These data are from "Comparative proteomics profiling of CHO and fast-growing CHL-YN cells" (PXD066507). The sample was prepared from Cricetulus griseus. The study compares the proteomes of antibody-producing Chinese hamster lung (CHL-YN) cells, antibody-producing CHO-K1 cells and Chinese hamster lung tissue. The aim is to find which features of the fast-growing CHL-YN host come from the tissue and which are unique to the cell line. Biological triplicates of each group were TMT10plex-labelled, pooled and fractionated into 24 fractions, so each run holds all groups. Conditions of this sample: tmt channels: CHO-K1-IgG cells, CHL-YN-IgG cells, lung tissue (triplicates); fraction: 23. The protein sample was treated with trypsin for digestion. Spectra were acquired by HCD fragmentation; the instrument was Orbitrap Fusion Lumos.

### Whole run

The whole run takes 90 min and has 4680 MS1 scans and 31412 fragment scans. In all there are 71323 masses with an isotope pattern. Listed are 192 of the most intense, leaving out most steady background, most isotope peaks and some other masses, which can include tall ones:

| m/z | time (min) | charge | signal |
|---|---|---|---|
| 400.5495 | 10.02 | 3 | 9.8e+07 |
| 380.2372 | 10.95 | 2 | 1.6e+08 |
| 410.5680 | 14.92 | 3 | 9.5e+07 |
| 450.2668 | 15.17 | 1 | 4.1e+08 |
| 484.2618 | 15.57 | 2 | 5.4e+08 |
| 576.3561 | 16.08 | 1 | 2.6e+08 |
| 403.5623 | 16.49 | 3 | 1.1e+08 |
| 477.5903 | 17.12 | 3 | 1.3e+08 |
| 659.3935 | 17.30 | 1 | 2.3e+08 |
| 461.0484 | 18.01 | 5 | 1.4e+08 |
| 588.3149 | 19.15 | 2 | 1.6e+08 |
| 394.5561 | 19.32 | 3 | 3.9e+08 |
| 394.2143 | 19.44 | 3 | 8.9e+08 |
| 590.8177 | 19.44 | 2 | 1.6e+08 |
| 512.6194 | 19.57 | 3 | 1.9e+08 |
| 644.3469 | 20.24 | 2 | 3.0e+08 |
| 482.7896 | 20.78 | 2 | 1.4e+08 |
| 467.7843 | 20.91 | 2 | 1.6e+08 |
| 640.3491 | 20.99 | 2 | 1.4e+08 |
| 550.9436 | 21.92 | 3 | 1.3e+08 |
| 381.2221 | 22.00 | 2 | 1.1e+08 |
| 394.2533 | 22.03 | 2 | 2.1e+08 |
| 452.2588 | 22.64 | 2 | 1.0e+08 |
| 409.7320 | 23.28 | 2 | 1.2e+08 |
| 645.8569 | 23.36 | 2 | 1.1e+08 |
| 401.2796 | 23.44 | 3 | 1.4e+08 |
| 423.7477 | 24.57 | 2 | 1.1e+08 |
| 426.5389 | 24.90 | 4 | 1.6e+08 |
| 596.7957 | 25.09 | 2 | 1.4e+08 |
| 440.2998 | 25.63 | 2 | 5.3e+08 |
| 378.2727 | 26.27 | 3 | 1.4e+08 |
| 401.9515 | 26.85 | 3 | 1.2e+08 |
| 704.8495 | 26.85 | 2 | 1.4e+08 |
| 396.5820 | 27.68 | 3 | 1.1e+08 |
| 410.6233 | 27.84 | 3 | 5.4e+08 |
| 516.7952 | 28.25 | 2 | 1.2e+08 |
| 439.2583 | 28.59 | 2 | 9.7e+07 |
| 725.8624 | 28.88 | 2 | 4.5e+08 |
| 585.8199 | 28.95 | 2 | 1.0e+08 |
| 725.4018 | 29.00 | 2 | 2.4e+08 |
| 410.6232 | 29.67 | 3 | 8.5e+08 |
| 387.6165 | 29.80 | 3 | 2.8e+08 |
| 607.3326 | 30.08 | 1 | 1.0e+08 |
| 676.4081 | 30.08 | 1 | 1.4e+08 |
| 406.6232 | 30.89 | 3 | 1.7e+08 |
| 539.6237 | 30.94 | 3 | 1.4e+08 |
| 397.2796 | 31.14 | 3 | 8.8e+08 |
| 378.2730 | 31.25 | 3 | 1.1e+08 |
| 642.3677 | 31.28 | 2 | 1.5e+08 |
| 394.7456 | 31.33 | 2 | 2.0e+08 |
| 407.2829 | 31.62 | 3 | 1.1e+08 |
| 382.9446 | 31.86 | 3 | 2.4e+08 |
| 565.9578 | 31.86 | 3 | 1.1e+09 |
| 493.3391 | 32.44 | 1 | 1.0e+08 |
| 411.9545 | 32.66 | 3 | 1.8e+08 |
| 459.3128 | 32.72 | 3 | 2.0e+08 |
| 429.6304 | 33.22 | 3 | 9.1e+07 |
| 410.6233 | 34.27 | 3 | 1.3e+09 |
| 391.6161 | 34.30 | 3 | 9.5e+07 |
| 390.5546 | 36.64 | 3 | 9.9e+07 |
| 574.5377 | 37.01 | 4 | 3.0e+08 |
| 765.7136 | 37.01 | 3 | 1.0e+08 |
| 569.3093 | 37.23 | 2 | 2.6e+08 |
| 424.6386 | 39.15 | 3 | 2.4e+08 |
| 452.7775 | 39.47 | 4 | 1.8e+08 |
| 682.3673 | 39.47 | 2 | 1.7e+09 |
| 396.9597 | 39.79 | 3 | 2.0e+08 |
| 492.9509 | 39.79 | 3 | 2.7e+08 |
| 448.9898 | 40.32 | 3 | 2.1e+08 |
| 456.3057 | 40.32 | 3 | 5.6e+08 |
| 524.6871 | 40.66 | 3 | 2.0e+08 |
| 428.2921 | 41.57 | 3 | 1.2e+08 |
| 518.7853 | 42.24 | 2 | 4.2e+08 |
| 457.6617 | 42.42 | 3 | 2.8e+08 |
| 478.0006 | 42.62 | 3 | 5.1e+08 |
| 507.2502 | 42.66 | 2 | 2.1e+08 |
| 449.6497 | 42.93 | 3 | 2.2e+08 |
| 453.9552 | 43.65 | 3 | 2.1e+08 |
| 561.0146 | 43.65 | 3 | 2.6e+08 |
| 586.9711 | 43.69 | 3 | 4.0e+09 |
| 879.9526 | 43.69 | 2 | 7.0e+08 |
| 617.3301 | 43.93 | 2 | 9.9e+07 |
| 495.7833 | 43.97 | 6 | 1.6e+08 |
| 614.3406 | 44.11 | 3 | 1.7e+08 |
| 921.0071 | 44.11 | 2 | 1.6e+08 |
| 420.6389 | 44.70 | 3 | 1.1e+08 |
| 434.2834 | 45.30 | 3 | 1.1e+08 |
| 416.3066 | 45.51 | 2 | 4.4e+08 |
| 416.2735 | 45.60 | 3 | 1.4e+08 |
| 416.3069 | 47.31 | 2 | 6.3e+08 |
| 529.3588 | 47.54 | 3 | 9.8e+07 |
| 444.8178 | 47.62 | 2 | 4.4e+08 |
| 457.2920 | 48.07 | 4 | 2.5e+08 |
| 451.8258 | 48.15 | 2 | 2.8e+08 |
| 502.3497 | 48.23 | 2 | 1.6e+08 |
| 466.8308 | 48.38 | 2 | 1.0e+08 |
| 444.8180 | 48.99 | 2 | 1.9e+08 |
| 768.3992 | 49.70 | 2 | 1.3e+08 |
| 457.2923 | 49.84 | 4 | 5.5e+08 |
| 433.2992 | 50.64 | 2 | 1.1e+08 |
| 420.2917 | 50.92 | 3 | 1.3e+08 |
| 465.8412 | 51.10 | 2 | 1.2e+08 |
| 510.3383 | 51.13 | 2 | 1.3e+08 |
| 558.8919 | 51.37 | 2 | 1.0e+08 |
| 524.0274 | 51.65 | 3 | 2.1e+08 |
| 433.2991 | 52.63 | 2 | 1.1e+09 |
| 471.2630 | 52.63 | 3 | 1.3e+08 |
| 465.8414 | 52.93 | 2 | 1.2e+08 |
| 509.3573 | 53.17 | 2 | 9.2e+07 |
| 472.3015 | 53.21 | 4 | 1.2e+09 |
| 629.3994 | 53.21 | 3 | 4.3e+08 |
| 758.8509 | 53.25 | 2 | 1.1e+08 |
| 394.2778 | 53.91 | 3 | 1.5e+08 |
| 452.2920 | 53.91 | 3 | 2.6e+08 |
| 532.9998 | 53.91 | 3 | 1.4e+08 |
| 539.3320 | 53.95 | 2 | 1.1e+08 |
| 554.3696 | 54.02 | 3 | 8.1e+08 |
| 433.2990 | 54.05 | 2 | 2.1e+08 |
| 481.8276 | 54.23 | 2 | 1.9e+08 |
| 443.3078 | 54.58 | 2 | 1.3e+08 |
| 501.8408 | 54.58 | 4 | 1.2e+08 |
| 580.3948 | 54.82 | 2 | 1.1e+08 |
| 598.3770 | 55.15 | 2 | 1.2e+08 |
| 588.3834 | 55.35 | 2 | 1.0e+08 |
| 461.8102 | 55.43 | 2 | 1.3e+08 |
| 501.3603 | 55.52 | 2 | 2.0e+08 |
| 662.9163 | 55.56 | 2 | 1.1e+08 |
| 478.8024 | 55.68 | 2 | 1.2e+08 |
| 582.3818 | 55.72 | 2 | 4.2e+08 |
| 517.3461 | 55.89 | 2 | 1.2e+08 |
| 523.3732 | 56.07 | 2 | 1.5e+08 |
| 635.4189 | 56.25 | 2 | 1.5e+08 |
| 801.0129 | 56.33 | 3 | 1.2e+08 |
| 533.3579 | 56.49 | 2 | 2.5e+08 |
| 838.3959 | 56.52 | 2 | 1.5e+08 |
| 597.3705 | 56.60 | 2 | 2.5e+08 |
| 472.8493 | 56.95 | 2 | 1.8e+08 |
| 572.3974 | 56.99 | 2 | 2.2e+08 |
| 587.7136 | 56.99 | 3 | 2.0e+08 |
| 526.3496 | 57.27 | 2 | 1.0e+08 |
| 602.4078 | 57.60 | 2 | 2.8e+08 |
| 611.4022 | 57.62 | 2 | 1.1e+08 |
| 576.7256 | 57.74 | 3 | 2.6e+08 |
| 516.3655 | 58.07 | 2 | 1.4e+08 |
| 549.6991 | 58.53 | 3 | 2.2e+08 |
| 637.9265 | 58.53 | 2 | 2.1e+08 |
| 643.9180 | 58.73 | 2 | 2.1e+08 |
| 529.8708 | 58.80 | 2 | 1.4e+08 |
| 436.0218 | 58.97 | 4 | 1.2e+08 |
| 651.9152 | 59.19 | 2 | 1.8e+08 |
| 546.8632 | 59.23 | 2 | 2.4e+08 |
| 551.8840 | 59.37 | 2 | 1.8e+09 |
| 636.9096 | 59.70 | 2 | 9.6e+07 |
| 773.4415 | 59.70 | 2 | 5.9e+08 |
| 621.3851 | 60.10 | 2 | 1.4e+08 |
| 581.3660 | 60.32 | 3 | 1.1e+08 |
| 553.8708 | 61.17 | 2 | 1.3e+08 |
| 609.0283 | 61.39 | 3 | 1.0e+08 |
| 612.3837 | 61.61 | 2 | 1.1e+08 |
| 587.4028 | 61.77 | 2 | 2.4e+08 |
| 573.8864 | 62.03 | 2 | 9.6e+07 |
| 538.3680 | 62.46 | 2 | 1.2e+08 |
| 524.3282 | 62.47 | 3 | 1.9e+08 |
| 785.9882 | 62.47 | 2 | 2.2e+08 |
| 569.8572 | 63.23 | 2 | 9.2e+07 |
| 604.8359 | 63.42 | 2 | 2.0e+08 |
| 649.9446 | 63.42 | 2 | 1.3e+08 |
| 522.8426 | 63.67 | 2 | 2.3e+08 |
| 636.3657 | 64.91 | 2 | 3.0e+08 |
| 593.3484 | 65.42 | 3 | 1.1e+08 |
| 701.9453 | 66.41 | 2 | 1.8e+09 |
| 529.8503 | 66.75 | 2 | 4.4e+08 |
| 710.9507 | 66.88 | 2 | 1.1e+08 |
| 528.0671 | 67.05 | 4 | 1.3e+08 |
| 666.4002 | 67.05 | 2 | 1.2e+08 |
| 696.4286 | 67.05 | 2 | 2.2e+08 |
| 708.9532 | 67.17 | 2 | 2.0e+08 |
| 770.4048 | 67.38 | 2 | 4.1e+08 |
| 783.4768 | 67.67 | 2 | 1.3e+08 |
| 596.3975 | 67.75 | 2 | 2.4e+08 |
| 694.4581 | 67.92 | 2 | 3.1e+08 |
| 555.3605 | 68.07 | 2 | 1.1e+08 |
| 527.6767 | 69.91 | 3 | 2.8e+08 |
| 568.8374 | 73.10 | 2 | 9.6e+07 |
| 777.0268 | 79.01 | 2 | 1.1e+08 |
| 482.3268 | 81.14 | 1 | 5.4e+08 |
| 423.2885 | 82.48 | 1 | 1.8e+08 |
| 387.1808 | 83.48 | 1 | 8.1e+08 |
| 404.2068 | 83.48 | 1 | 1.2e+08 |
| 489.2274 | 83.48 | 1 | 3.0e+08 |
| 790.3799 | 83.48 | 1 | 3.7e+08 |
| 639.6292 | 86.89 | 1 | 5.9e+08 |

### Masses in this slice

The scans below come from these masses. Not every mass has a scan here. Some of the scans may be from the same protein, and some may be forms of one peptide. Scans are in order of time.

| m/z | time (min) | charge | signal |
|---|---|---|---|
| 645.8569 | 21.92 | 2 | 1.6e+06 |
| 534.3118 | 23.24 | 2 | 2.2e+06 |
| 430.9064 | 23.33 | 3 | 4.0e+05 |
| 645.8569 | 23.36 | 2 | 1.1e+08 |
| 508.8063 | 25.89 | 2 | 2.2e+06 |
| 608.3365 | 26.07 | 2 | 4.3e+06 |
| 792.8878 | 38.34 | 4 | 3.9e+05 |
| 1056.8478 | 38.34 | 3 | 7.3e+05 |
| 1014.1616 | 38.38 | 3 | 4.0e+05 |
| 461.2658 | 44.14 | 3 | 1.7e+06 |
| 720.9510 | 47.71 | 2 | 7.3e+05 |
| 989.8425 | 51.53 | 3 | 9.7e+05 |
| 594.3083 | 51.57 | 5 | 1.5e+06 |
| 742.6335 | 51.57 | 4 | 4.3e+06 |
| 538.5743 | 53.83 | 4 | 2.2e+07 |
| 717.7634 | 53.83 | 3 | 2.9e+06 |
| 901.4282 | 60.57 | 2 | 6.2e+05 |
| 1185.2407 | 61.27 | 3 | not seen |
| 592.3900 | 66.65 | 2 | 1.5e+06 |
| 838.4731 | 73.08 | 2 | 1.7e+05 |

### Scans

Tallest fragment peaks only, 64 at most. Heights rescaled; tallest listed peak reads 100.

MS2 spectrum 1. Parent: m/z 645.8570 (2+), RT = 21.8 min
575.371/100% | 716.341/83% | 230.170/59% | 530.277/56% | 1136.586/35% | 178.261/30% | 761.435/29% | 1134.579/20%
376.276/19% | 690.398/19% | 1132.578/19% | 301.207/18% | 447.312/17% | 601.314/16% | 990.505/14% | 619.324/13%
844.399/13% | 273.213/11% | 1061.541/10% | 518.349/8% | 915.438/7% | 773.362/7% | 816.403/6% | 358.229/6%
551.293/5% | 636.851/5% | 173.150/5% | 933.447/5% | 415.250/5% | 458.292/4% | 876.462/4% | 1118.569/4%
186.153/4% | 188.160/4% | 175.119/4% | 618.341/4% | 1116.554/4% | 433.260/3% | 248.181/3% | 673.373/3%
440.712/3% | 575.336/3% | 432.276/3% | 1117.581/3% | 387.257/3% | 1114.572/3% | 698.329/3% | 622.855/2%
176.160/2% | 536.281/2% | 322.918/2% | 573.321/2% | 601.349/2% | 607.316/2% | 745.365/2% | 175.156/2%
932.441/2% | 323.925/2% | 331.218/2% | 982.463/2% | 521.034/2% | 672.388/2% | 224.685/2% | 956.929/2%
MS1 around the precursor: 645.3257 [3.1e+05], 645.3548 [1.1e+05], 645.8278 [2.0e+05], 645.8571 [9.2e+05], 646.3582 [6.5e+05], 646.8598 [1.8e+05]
Ion assignments: 376.276: y1 | 447.312: y2 | 518.349: y3 | 575.371: y4 | 690.398: y5 | 761.435: y6 | 876.462: y7 | 990.505: y9 | 301.207: b1 | 358.229: b2 | 415.250: b3 | 530.277: b4 | 601.314: b5 | 716.341: b6 | 773.362: b7 | 844.399: b8 | 915.438: b9 | 672.388: y5-H2O | 673.373: y5-NH3 | 698.329: b6-H2O | 273.213: a1 | 387.257: a3 | 573.321: a5 | 745.365: a7 | 816.403: a8 | 636.851: precursor-H2O²⁺ | 230.170: whole tag
Ranking:
- [TMT6plex]-AGGDADGAAK[TMT6plex]: 0.99
Protein: 60S ribosomal protein L6 (LOC100770677, A0A3L7HPP8)

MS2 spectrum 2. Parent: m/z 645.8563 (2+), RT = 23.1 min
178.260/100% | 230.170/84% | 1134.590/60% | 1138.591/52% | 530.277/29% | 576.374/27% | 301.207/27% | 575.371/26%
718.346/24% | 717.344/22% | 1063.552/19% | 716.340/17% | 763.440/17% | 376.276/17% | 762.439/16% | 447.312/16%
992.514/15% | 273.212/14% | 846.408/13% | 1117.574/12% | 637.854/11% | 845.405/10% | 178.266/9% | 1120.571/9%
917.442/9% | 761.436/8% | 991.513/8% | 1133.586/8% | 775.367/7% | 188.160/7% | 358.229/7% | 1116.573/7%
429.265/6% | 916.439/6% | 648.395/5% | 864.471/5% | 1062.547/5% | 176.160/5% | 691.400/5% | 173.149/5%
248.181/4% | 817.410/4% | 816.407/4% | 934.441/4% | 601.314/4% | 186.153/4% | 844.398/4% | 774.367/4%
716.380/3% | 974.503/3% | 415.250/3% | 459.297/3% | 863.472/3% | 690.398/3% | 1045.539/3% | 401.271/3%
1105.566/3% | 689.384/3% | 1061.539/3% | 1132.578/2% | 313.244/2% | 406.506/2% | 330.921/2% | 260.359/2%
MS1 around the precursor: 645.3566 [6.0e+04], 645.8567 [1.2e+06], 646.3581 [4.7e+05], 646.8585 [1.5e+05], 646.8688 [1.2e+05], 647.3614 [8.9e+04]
Same precursor as scan 1. Recurring here: scan 1's b5, b6, b8, y1, y2, y4, y5 and y6.
Ion assignments: 376.276: y1 | 447.312: y2 | 575.371: y4 | 690.398: y5 | 761.436: y6 | 301.207: b1 | 358.229: b2 | 415.250: b3 | 530.277: b4 | 601.314: b5 | 716.340: b6 | 844.398: b8 | 273.212: a1 | 816.407: a8 | 230.170: whole tag | 817.410: a8 iso1
Ranking:
- [TMT6plex]-AGGDADGAAK[TMT6plex]: 0.99
Protein: 60S ribosomal protein L6 (LOC100770677, A0A3L7HPP8)

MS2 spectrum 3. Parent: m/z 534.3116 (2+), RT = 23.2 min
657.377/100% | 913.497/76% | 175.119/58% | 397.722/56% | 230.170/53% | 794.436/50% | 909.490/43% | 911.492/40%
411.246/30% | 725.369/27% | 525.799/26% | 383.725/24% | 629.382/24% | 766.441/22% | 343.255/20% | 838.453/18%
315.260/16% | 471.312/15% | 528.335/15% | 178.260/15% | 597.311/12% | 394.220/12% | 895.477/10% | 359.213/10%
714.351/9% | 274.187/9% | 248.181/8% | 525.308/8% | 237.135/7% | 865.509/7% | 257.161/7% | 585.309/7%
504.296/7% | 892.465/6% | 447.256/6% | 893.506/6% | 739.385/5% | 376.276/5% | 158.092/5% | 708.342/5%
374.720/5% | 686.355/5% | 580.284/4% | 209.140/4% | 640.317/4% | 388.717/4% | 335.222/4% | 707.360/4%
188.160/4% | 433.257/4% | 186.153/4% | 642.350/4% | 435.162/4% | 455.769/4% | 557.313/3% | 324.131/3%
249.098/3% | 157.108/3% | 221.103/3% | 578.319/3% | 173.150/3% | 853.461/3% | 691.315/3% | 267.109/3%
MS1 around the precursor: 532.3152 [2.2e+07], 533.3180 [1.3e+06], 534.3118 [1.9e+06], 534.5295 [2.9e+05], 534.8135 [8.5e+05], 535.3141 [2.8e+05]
Ion assignments: 175.119: y1 | 274.187: y2 | 411.246: y3 | 597.311: y5 | 725.369: y6 | 343.255: b1 | 471.312: b2 | 528.335: b3 | 657.377: b4 | 794.436: b5 | 397.722: b5²⁺ | 893.506: b6 | 447.256: b6²⁺ | 157.108: y1-H2O | 158.092: y1-NH3 | 257.161: y2-NH3 | 394.220: y3-NH3 | 580.284: y5-NH3 | 707.360: y6-H2O | 708.342: y6-NH3 | 388.717: b5-H2O²⁺ | 315.260: a1 | 629.382: a4 | 766.441: a5 | 865.509: a6 | 525.308: precursor-H2O²⁺ | 525.799: precursor-NH3²⁺ | 209.140: int(HV-CO) | 237.135: int(HV) | 249.098: int(EH-H2O) | 267.109: int(EH) | 324.131: int(GEH) | 230.170: whole tag
Ranking:
- [TMT6plex]-LQGEHVR: 0.99
Protein: Histidine--tRNA ligase, cytoplasmic (Hars1, A0A8C2LIL4)

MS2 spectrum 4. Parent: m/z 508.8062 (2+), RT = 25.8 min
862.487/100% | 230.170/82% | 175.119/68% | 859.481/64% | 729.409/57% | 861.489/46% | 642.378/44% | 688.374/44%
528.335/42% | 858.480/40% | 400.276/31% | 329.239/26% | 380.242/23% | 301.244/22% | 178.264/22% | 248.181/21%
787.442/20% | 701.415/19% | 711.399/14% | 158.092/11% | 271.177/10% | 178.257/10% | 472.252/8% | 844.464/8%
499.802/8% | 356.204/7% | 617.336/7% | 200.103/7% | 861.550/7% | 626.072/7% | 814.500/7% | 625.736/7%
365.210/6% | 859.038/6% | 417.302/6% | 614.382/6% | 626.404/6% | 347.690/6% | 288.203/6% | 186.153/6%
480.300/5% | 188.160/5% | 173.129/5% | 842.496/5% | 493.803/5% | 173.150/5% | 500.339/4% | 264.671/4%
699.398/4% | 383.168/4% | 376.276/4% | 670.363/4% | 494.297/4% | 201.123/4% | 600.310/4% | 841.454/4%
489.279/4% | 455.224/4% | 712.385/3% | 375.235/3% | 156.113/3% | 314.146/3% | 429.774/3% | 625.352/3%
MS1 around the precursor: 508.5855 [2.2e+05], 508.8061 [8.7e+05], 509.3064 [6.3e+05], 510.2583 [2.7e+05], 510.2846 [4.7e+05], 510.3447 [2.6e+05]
Ion assignments: 175.119: y1 | 288.203: y2 | 375.235: y3 | 489.279: y4 | 617.336: y5 | 688.374: y6 | 329.239: b1 | 400.276: b2 | 528.335: b3 | 642.378: b4 | 729.409: b5 | 842.496: b6 | 158.092: y1-NH3 | 271.177: y2-NH3 | 472.252: y4-NH3 | 600.310: y5-NH3 | 670.363: y6-H2O | 625.352: b4-NH3 | 711.399: b5-H2O | 712.385: b5-NH3 | 301.244: a1 | 500.339: a3 | 614.382: a4 | 701.415: a5 | 814.500: a6 | 499.802: precursor-H2O²⁺ | 173.129: int(SI-CO) | 200.103: int(AQ) | 201.123: int(SI) | 314.146: int(AQN) | 230.170: whole tag
Ranking:
- [TMT6plex]-VAQNSIR: 0.99
Protein: Iron-sulfur clusters transporter ABCB7, mitochondrial (Abcb7, A0A8C2MFD7)

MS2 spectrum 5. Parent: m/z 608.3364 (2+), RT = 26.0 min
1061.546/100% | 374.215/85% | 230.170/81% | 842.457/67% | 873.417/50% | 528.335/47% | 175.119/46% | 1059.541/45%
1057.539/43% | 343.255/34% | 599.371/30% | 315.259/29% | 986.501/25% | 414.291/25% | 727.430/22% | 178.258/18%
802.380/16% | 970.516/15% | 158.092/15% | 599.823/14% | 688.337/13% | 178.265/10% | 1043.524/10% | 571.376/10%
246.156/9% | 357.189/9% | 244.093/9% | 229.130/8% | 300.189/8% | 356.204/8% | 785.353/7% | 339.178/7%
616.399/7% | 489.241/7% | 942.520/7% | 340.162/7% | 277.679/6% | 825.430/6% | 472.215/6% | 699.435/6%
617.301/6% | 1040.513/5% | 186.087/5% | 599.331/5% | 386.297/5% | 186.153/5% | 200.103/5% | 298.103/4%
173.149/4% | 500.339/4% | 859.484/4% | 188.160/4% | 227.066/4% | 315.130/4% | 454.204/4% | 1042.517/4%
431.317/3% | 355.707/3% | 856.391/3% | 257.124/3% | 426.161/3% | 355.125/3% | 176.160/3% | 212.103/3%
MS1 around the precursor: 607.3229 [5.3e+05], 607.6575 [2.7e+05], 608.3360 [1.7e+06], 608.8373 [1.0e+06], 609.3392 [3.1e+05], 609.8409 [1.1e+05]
Ion assignments: 175.119: y1 | 246.156: y2 | 374.215: y3 | 489.241: y4 | 617.301: y5 | 688.337: y6 | 802.380: y7 | 873.417: y8 | 343.255: b1 | 414.291: b2 | 528.335: b3 | 599.371: b4 | 727.430: b5 | 842.457: b6 | 970.516: b7 | 158.092: y1-NH3 | 229.130: y2-NH3 | 356.204: y3-H2O | 357.189: y3-NH3 | 472.215: y4-NH3 | 785.353: y7-NH3 | 856.391: y8-NH3 | 825.430: b6-NH3 | 315.259: a1 | 386.297: a2 | 500.339: a3 | 571.376: a4 | 699.435: a5 | 942.520: a7 | 599.331: precursor-H2O²⁺ | 599.823: precursor-NH3²⁺ | 186.087: int(AN) | 200.103: int(AQ) | 244.093: int(QD) | 257.124: int(ANA) | 315.130: int(AQD) | 230.170: whole tag
Ranking:
- [TMT6plex]-LANAQDQAR: 0.99
Protein: Activator of basal transcription 1 (Abt1, A0A9J7JIR2)

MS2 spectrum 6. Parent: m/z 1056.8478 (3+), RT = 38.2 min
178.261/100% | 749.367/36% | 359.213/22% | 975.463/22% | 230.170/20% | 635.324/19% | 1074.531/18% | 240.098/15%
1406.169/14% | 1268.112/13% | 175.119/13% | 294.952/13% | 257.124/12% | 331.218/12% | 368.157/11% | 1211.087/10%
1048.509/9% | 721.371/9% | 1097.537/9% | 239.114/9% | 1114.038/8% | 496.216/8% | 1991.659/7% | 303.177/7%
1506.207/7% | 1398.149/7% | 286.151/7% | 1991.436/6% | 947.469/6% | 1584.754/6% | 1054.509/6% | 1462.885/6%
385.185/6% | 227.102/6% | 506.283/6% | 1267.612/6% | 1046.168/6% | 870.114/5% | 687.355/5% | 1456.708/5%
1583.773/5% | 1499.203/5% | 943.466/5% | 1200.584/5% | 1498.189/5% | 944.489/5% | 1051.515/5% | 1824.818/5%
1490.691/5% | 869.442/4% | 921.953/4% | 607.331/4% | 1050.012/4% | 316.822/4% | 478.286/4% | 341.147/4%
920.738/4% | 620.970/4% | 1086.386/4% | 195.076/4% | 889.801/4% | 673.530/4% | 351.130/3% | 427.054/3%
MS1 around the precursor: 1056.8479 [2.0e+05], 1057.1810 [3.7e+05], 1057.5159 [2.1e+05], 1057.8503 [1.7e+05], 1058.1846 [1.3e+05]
Ion assignments: 175.119: y1 | 303.177: y2 | 687.355: y5 | 943.466: y7 | 1583.773: y12 | 1097.537: y17²⁺ | 1267.612: y20²⁺ | 359.213: b1 | 506.283: b2 | 635.324: b3 | 749.367: b4 | 975.463: b6 | 1074.531: b7 | 286.151: y2-NH3 | 1054.509: y8-NH3 | 1824.818: y14-NH3 | 331.218: a1 | 478.286: a2 | 607.331: a3 | 721.371: a4 | 947.469: a6 | 341.147: int(ENP) | 385.185: int(QQQ) | 230.170: whole tag | 1268.112: y20²⁺ iso1
Ranking:
- [TMT6plex]-EFENPEVPREEQQQQQQQQQQQR: 0.99
Protein: a variant or close relative of Double-strand-break repair protein rad21-like (I79_003557, G3H0A3)

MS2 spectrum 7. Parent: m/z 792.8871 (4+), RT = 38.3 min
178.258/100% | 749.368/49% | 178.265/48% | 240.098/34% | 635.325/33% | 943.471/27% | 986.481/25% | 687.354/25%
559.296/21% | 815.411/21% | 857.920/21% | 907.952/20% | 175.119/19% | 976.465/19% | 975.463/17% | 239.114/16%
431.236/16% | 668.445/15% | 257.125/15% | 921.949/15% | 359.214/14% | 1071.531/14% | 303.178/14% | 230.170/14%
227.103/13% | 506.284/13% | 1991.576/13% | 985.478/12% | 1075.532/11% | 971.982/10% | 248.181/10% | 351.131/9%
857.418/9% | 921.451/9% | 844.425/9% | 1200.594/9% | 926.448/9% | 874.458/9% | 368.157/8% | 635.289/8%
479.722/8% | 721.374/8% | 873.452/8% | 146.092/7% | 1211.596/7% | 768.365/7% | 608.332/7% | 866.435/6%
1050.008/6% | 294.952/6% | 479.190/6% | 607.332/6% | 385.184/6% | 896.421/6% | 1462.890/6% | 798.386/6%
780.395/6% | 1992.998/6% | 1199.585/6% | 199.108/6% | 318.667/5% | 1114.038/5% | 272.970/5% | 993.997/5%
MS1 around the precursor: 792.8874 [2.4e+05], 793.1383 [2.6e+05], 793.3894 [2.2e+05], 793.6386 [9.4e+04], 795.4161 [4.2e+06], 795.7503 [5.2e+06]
Same neutral mass as scan 6, at another charge and at about the same time. Recurring here: scan 6's b2, b3, b4, b6, y1, y2, y5 and y7.
Ion assignments: 175.119: y1 | 303.178: y2 | 431.236: y3 | 559.296: y4 | 687.354: y5 | 815.411: y6 | 943.471: y7 | 1071.531: y8 | 1199.585: y9 | 359.214: b1 | 506.284: b2 | 635.325: b3 | 749.368: b4 | 975.463: b6 | 857.418: b12²⁺ | 921.451: b13²⁺ | 985.478: b14²⁺ | 798.386: y6-NH3 | 926.448: y7-NH3 | 976.465: b14-H2O²⁺ | 607.332: a3 | 721.374: a4 | 385.184: int(QQQ) | 768.365: int(PREEQQ) | 230.170: whole tag | 921.949: b13²⁺ iso1
Ranking:
- [TMT6plex]-EFENPEVPREEQQQQQQQQQQQR: 0.99
Protein: a variant or close relative of Double-strand-break repair protein rad21-like (I79_003557, G3H0A3)

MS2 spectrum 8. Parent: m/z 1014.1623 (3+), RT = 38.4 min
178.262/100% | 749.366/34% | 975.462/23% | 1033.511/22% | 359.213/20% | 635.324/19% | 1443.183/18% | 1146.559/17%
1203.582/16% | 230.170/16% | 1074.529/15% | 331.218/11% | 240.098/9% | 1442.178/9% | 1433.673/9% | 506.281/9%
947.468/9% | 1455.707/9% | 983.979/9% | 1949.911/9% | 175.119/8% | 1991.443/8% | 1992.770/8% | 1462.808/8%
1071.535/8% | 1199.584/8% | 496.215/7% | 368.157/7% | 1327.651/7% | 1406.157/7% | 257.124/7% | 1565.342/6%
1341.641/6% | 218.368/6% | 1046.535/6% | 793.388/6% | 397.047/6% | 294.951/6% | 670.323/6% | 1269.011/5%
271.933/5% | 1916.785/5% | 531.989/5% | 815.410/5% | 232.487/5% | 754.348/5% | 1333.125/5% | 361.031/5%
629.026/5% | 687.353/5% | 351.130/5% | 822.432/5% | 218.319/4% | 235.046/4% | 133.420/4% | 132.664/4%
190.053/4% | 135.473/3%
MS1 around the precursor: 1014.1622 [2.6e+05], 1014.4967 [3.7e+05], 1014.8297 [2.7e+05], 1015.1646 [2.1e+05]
Ion assignments: 175.119: y1 | 687.353: y5 | 815.410: y6 | 1071.535: y8 | 1199.584: y9 | 1327.651: y10 | 1455.707: y11 | 983.979: y15²⁺ | 1033.511: y16²⁺ | 1146.559: y18²⁺ | 1203.582: y19²⁺ | 1341.641: y21²⁺ | 359.213: b1 | 506.281: b2 | 635.324: b3 | 749.366: b4 | 975.462: b6 | 1074.529: b7 | 793.388: b11²⁺ | 1433.673: b21²⁺ | 670.323: y5-NH3 | 1949.911: y15-NH3 | 1333.125: y21-NH3²⁺ | 331.218: a1 | 947.468: a6 | 1046.535: a7 | 257.124: int(QQ) | 230.170: whole tag
Ranking:
- [TMT6plex]-EFENPEVPREEQQQQQQQQQQR: 0.99
Protein: Double-strand-break repair protein rad21-like (I79_003557, G3H0A3)

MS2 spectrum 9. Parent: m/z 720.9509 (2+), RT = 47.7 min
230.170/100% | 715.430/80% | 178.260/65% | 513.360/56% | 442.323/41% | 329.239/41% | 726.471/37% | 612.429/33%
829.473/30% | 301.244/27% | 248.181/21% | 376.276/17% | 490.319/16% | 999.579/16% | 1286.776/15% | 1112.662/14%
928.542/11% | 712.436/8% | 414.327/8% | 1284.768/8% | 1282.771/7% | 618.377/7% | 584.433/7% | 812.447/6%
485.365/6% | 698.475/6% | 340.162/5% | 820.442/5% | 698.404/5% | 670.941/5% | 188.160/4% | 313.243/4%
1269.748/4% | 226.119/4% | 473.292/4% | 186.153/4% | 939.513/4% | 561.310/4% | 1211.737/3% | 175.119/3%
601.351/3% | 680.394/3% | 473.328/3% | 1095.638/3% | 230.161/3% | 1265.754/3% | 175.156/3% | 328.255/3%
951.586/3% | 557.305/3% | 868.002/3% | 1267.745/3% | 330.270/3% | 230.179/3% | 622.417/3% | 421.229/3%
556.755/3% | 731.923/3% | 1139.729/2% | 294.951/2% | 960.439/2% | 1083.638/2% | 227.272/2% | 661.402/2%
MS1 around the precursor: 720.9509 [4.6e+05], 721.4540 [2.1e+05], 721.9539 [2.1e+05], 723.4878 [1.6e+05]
Ion assignments: 376.276: y1 | 490.319: y2 | 618.377: y3 | 715.430: y4 | 829.473: y5 | 928.542: y6 | 999.579: y7 | 1112.662: y8 | 329.239: b1 | 442.323: b2 | 513.360: b3 | 612.429: b4 | 726.471: b5 | 951.586: b7 | 473.292: y2-NH3 | 601.351: y3-NH3 | 698.404: y4-NH3 | 812.447: y5-NH3 | 1095.638: y8-NH3 | 301.244: a1 | 414.327: a2 | 485.365: a3 | 584.433: a4 | 698.475: a5 | 712.436: precursor-NH3²⁺ | 226.119: int(PQ) | 340.162: int(NPQ) | 230.170: whole tag
Ranking:
- [TMT6plex]-VLAVNPQNK[TMT6plex]: 0.99
Protein: peptidylprolyl isomerase (H671_1g3255, A0A061II56)

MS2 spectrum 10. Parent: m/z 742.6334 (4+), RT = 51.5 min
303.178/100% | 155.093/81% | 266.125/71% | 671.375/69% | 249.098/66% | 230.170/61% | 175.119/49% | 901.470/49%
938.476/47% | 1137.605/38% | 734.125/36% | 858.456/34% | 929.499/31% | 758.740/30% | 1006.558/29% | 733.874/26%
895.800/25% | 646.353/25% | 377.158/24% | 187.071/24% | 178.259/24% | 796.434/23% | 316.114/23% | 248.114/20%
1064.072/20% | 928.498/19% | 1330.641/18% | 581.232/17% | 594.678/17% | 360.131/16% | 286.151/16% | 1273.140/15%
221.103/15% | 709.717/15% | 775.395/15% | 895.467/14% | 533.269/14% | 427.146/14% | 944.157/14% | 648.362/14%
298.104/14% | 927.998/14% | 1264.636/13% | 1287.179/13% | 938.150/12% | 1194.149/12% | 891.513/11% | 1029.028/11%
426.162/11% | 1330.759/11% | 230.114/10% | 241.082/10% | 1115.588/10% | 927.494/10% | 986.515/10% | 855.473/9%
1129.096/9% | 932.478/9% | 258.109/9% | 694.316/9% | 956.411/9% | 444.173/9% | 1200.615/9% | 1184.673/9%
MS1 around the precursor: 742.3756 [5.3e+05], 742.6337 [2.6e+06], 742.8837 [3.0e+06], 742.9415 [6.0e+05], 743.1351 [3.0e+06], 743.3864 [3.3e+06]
Ion assignments: 175.119: y1 | 303.178: y2 | 533.269: y4 | 646.353: y5 | 775.395: y6 | 648.362: y8²⁺ | 891.513: y10²⁺ | 594.678: y10³⁺ | 1006.558: y12²⁺ | 671.375: y12³⁺ | 1064.072: y13²⁺ | 709.717: y13³⁺ | 1137.605: y14²⁺ | 758.740: y14³⁺ | 1194.149: y15²⁺ | 796.434: y15³⁺ | 1287.179: y17²⁺ | 858.456: y17³⁺ | 901.470: y18³⁺ | 944.157: y19³⁺ | 266.125: b2 | 581.232: b5 | 694.316: b6 | 956.411: b8 | 286.151: y2-NH3 | 1129.096: y14-NH3²⁺ | 248.114: b2-H2O | 249.098: b2-NH3 | 377.158: b3-H2O | 187.071: int(EG) | 230.114: int(QE-CO) | 258.109: int(QE) | 298.104: int(EGE-H2O) | 316.114: int(EGE) | 444.173: int(QEGE) | 230.170: whole tag
Ranking:
- HQEGEIFDTEK[TMT6plex]EK[TMT6plex]YEITEQR: 0.99
Protein: 60S ribosomal protein L6 (LOC100770677, A0A3L7HPP8)

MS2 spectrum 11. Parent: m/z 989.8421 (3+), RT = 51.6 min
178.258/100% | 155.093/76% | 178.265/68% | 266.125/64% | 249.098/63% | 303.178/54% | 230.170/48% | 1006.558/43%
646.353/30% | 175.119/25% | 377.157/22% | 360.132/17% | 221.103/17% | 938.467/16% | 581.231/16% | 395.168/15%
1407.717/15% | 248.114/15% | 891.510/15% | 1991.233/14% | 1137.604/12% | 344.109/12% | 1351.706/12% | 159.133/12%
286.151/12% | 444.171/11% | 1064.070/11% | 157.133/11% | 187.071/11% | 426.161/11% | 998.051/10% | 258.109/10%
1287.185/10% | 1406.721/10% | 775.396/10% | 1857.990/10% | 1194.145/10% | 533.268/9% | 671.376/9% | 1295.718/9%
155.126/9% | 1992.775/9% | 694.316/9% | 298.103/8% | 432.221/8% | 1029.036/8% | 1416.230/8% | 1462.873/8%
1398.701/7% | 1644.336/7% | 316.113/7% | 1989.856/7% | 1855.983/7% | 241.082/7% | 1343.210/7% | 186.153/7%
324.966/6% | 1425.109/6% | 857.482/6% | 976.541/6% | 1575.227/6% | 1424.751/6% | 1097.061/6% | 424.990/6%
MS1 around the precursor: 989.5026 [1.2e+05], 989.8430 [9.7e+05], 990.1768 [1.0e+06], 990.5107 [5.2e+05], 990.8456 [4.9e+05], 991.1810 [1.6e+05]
The same neutral mass as scan 10, at another charge and at about the same time. Shared peaks include that scan's y5, y6, y10²⁺, y12²⁺, y13²⁺, y14²⁺, y15²⁺ and y17²⁺.
Ion assignments: 175.119: y1 | 303.178: y2 | 432.221: y3 | 533.268: y4 | 646.353: y5 | 775.396: y6 | 1295.718: y8 | 1424.751: y9 | 891.510: y10²⁺ | 1006.558: y12²⁺ | 1064.070: y13²⁺ | 1137.604: y14²⁺ | 1194.145: y15²⁺ | 1287.185: y17²⁺ | 1351.706: y18²⁺ | 266.125: b2 | 395.168: b3 | 581.231: b5 | 694.316: b6 | 1097.061: b14²⁺ | 286.151: y2-NH3 | 998.051: y12-NH3²⁺ | 248.114: b2-H2O | 249.098: b2-NH3 | 377.157: b3-H2O | 187.071: int(EG) | 258.109: int(QE) | 298.103: int(EGE-H2O) | 316.113: int(EGE) | 444.171: int(QEGE) | 230.170: whole tag
Ranking:
- HQEGEIFDTEK[TMT6plex]EK[TMT6plex]YEITEQR: 0.99
Protein: 60S ribosomal protein L6 (LOC100770677, A0A3L7HPP8)

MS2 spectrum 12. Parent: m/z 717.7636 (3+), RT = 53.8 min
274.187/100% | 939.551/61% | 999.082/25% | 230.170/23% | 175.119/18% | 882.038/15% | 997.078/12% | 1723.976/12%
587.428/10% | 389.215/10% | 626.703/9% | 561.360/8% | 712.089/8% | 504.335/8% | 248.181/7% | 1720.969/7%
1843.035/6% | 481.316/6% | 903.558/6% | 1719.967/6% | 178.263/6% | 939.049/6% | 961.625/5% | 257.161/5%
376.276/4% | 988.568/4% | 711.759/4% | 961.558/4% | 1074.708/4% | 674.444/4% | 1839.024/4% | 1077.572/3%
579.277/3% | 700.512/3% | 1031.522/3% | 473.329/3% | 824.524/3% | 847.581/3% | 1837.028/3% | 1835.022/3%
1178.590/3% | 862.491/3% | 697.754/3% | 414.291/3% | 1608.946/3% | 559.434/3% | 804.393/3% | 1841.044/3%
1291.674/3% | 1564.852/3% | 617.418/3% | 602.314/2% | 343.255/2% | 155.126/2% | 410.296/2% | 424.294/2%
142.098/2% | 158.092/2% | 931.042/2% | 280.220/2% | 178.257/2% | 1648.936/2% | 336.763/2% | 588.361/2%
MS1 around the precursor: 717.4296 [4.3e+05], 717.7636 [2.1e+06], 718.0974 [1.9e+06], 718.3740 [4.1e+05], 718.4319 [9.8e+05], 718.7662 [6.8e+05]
Ion assignments: 175.119: y1 | 274.187: y2 | 389.215: y3 | 1077.572: y7 | 1564.852: y11 | 587.428: b1 | 700.512: b2 | 847.581: b3 | 424.294: b3²⁺ | 961.625: b4 | 481.316: b4²⁺ | 1074.708: b5 | 824.524: b8²⁺ | 882.038: b9²⁺ | 939.551: b10²⁺ | 158.092: y1-NH3 | 257.161: y2-NH3 | 931.042: b10-NH3²⁺ | 559.434: a1 | 711.759: precursor-H2O³⁺ | 712.089: precursor-NH3³⁺ | 230.170: whole tag
Ranking:
- [TMT6plex]-K[TMT6plex]LFNLSK[TMT6plex]EDDVR: 0.99
Protein: 40S ribosomal protein S6 (Rps6, A0A9J7JG50)

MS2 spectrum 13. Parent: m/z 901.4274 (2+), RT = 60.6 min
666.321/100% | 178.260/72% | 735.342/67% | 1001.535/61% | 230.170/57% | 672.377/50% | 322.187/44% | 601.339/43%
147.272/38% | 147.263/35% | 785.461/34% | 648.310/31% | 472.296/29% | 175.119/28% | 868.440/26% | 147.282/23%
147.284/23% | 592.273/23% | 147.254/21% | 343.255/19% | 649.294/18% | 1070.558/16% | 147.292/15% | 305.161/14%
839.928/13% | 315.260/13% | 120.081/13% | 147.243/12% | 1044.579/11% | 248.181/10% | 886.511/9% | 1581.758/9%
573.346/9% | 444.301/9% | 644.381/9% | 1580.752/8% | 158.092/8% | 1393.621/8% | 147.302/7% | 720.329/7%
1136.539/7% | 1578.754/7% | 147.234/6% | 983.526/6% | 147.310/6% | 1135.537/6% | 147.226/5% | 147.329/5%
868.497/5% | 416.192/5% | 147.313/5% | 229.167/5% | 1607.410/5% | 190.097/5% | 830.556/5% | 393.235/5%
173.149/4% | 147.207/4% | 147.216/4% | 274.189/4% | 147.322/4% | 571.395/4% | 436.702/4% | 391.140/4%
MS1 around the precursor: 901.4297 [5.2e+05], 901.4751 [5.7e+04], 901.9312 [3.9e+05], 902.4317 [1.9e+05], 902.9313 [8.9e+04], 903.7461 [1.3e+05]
Ion assignments: no ion series assigned
Ranking: no peptide assigned

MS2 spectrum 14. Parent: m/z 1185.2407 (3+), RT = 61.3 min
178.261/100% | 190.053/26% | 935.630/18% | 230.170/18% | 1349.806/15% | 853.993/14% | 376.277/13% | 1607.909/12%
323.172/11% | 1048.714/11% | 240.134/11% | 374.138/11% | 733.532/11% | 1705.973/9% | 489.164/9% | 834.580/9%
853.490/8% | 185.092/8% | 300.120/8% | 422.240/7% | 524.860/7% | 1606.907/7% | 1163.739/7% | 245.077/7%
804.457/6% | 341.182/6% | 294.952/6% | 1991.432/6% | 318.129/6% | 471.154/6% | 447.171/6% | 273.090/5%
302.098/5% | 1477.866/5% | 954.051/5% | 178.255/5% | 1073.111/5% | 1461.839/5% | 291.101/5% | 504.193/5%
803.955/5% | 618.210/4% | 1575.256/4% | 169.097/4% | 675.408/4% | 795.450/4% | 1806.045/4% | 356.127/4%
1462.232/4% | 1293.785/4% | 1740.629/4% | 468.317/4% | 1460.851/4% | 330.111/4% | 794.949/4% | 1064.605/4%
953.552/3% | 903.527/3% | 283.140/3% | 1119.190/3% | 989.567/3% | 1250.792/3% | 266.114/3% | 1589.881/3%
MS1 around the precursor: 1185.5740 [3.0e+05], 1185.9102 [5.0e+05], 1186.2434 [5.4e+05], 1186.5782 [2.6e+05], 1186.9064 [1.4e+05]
Ion assignments: 376.277: y1 | 733.532: y2 | 834.580: y3 | 935.630: y4 | 468.317: y4²⁺ | 1048.714: y5 | 524.860: y5²⁺ | 1163.739: y6 | 1349.806: y8 | 675.408: y8²⁺ | 1477.866: y9 | 1606.907: y10 | 803.955: y10²⁺ | 1705.973: y11 | 853.490: y11²⁺ | 953.552: y13²⁺ | 1073.111: y16²⁺ | 190.053: b1 | 291.101: b2 | 1589.881: y10-NH3 | 794.949: y10-H2O²⁺ | 795.450: y10-NH3²⁺ | 1064.605: y16-NH3²⁺ | 273.090: b2-H2O | 374.138: b3-H2O | 489.164: b4-H2O | 618.210: b5-H2O | 169.097: int(PA) | 240.134: int(PAA) | 245.077: int(DE) | 283.140: int(NPA) | 300.120: int(TTD-H2O) | 302.098: int(DEG) | 318.129: int(TTD) | 341.182: int(PAAT) | 447.171: int(TTDE) | 230.170: whole tag | 804.457: y10²⁺ iso1 | 853.993: y11²⁺ iso1 | 954.051: y13²⁺ iso1 | 1607.909: y10 iso1
Ranking:
- [Acetyl]-M[Oxidation]TTDEGTSNNGENPAATVVEQGEDITTK[TMT6plex]K[TMT6plex]: 0.99
Protein: peptidylprolyl isomerase (H671_1g3255, A0A061II56)

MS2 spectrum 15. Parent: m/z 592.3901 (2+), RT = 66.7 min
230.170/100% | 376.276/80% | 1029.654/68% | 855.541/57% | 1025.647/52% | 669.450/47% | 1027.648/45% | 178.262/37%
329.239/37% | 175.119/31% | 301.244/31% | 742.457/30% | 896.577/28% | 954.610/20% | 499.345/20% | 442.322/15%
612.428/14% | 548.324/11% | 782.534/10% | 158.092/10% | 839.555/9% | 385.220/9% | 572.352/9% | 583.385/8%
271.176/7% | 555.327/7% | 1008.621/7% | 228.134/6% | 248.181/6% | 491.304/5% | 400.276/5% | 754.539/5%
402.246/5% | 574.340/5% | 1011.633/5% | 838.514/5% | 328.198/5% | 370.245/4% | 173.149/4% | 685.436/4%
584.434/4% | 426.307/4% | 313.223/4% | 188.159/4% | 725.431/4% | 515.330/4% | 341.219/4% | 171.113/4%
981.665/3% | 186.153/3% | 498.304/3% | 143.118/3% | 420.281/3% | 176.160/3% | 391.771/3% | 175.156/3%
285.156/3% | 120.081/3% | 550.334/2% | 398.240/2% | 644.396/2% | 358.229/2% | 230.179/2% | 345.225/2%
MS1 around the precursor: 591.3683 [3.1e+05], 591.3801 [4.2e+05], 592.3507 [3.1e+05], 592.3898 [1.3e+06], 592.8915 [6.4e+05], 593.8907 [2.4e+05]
Ion assignments: 175.119: y1 | 345.225: y3 | 402.246: y4 | 515.330: y5 | 572.352: y6 | 685.436: y7 | 742.457: y8 | 855.541: y9 | 329.239: b1 | 442.322: b2 | 499.345: b3 | 612.428: b4 | 669.450: b5 | 782.534: b6 | 839.555: b7 | 896.577: b8 | 158.092: y1-NH3 | 271.176: y2-NH3 | 328.198: y3-NH3 | 385.220: y4-NH3 | 498.304: y5-NH3 | 555.327: y6-NH3 | 725.431: y8-NH3 | 838.514: y9-NH3 | 301.244: a1 | 584.434: a4 | 754.539: a6 | 583.385: precursor-H2O²⁺ | 143.118: int(LG-CO) | 171.113: int(LG) | 228.134: int(GLG) | 285.156: int(GLGG) | 341.219: int(LGLG) | 230.170: whole tag
Ranking:
- [TMT6plex]-VLGLGLGGLR: 0.99
Protein: Tudor-interacting repair regulator protein (Nudt16l1, G3HS57)

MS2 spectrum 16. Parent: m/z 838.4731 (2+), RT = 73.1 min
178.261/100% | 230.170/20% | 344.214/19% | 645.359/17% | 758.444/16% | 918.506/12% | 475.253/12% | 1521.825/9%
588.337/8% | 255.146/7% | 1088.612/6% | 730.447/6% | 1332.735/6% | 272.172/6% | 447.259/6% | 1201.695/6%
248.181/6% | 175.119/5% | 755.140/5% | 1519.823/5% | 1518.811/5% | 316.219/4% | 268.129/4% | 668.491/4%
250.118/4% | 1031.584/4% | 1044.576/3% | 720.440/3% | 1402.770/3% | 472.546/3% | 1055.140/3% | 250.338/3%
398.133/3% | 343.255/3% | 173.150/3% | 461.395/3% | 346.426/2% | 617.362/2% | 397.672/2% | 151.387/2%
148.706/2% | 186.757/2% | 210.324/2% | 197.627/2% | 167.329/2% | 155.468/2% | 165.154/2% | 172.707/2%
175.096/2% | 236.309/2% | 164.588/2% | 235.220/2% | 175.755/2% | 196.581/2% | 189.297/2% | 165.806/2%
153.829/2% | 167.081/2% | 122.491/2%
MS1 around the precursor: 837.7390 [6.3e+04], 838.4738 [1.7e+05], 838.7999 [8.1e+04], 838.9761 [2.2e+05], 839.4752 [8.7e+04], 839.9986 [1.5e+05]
Ion assignments: 175.119: y1 | 272.172: y2 | 918.506: y8 | 1031.584: y9 | 1088.612: y10 | 1201.695: y11 | 1332.735: y12 | 344.214: b1 | 475.253: b2 | 588.337: b3 | 645.359: b4 | 758.444: b5 | 255.146: y2-NH3 | 316.219: a1 | 447.259: a2 | 617.362: a4 | 730.447: a5 | 230.170: whole tag
Ranking:
- [TMT6plex]-NMLGLPSTLFTPR: 0.99
Protein: Dual specificity mitogen-activated protein kinase kinase 7 (H671_4g12114, A0A061I4V6)

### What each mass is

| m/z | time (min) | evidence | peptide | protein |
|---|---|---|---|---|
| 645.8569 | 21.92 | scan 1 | [TMT6plex]-AGGDADGAAK[TMT6plex] | 60S ribosomal protein L6 (A0A3L7HPP8) |
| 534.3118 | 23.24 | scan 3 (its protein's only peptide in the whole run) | [TMT6plex]-LQGEHVR | Hars1 (rests on one peptide) |
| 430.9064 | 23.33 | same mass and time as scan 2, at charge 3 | [TMT6plex]-AGGDADGAAK[TMT6plex] | 60S ribosomal protein L6 (A0A3L7HPP8) |
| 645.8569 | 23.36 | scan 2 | [TMT6plex]-AGGDADGAAK[TMT6plex] | 60S ribosomal protein L6 (A0A3L7HPP8) |
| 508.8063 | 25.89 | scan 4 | [TMT6plex]-VAQNSIR | Abcb7 |
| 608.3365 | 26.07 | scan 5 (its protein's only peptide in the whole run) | [TMT6plex]-LANAQDQAR | Abt1 (rests on one peptide) |
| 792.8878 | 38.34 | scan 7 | [TMT6plex]-EFENPEVPREEQQQQQQQQQQQR | a variant or close relative of Double-strand-break repair protein rad21-like (G3H0A3) |
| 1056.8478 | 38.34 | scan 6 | [TMT6plex]-EFENPEVPREEQQQQQQQQQQQR | a variant or close relative of Double-strand-break repair protein rad21-like (G3H0A3) |
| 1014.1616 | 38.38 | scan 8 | [TMT6plex]-EFENPEVPREEQQQQQQQQQQR | Double-strand-break repair protein rad21-like (G3H0A3) |
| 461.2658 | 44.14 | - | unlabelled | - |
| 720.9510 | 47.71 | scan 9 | [TMT6plex]-VLAVNPQNK[TMT6plex] | peptidylprolyl isomerase (A0A061II56) |
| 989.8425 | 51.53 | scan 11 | HQEGEIFDTEK[TMT6plex]EK[TMT6plex]YEITEQR | 60S ribosomal protein L6 (A0A3L7HPP8) |
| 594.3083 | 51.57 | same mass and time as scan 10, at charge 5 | HQEGEIFDTEK[TMT6plex]EK[TMT6plex]YEITEQR | 60S ribosomal protein L6 (A0A3L7HPP8) |
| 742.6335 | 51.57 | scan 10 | HQEGEIFDTEK[TMT6plex]EK[TMT6plex]YEITEQR | 60S ribosomal protein L6 (A0A3L7HPP8) |
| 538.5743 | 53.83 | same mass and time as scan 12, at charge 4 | [TMT6plex]-K[TMT6plex]LFNLSK[TMT6plex]EDDVR | Rps6 |
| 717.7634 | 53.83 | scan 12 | [TMT6plex]-K[TMT6plex]LFNLSK[TMT6plex]EDDVR | Rps6 |
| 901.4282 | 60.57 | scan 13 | unlabelled | - |
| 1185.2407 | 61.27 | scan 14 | [Acetyl]-M[Oxidation]TTDEGTSNNGENPAATVVEQGEDITTK[TMT6plex]K[TMT6plex] | peptidylprolyl isomerase (A0A061II56) |
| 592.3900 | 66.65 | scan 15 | [TMT6plex]-VLGLGLGGLR | Nudt16l1 |
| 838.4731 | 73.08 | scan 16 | [TMT6plex]-NMLGLPSTLFTPR | Dual specificity mitogen-activated protein kinase kinase 7 (A0A061I4V6) |

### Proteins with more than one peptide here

- Scans 1, 2, 10 and 11: 2 peptides of 60S ribosomal protein L6 (LOC100770677, A0A3L7HPP8). These scans cover residues 21-30 and 230-249 of its 291 residues.
- Scans 6, 7 and 8: 2 peptides of Double-strand-break repair protein rad21-like (I79_003557, G3H0A3) or of its close relatives.
- Scans 9 and 14: 2 peptides of peptidylprolyl isomerase (H671_1g3255, A0A061II56). These scans cover residues 1-29 and 402-410 of its 1017 residues.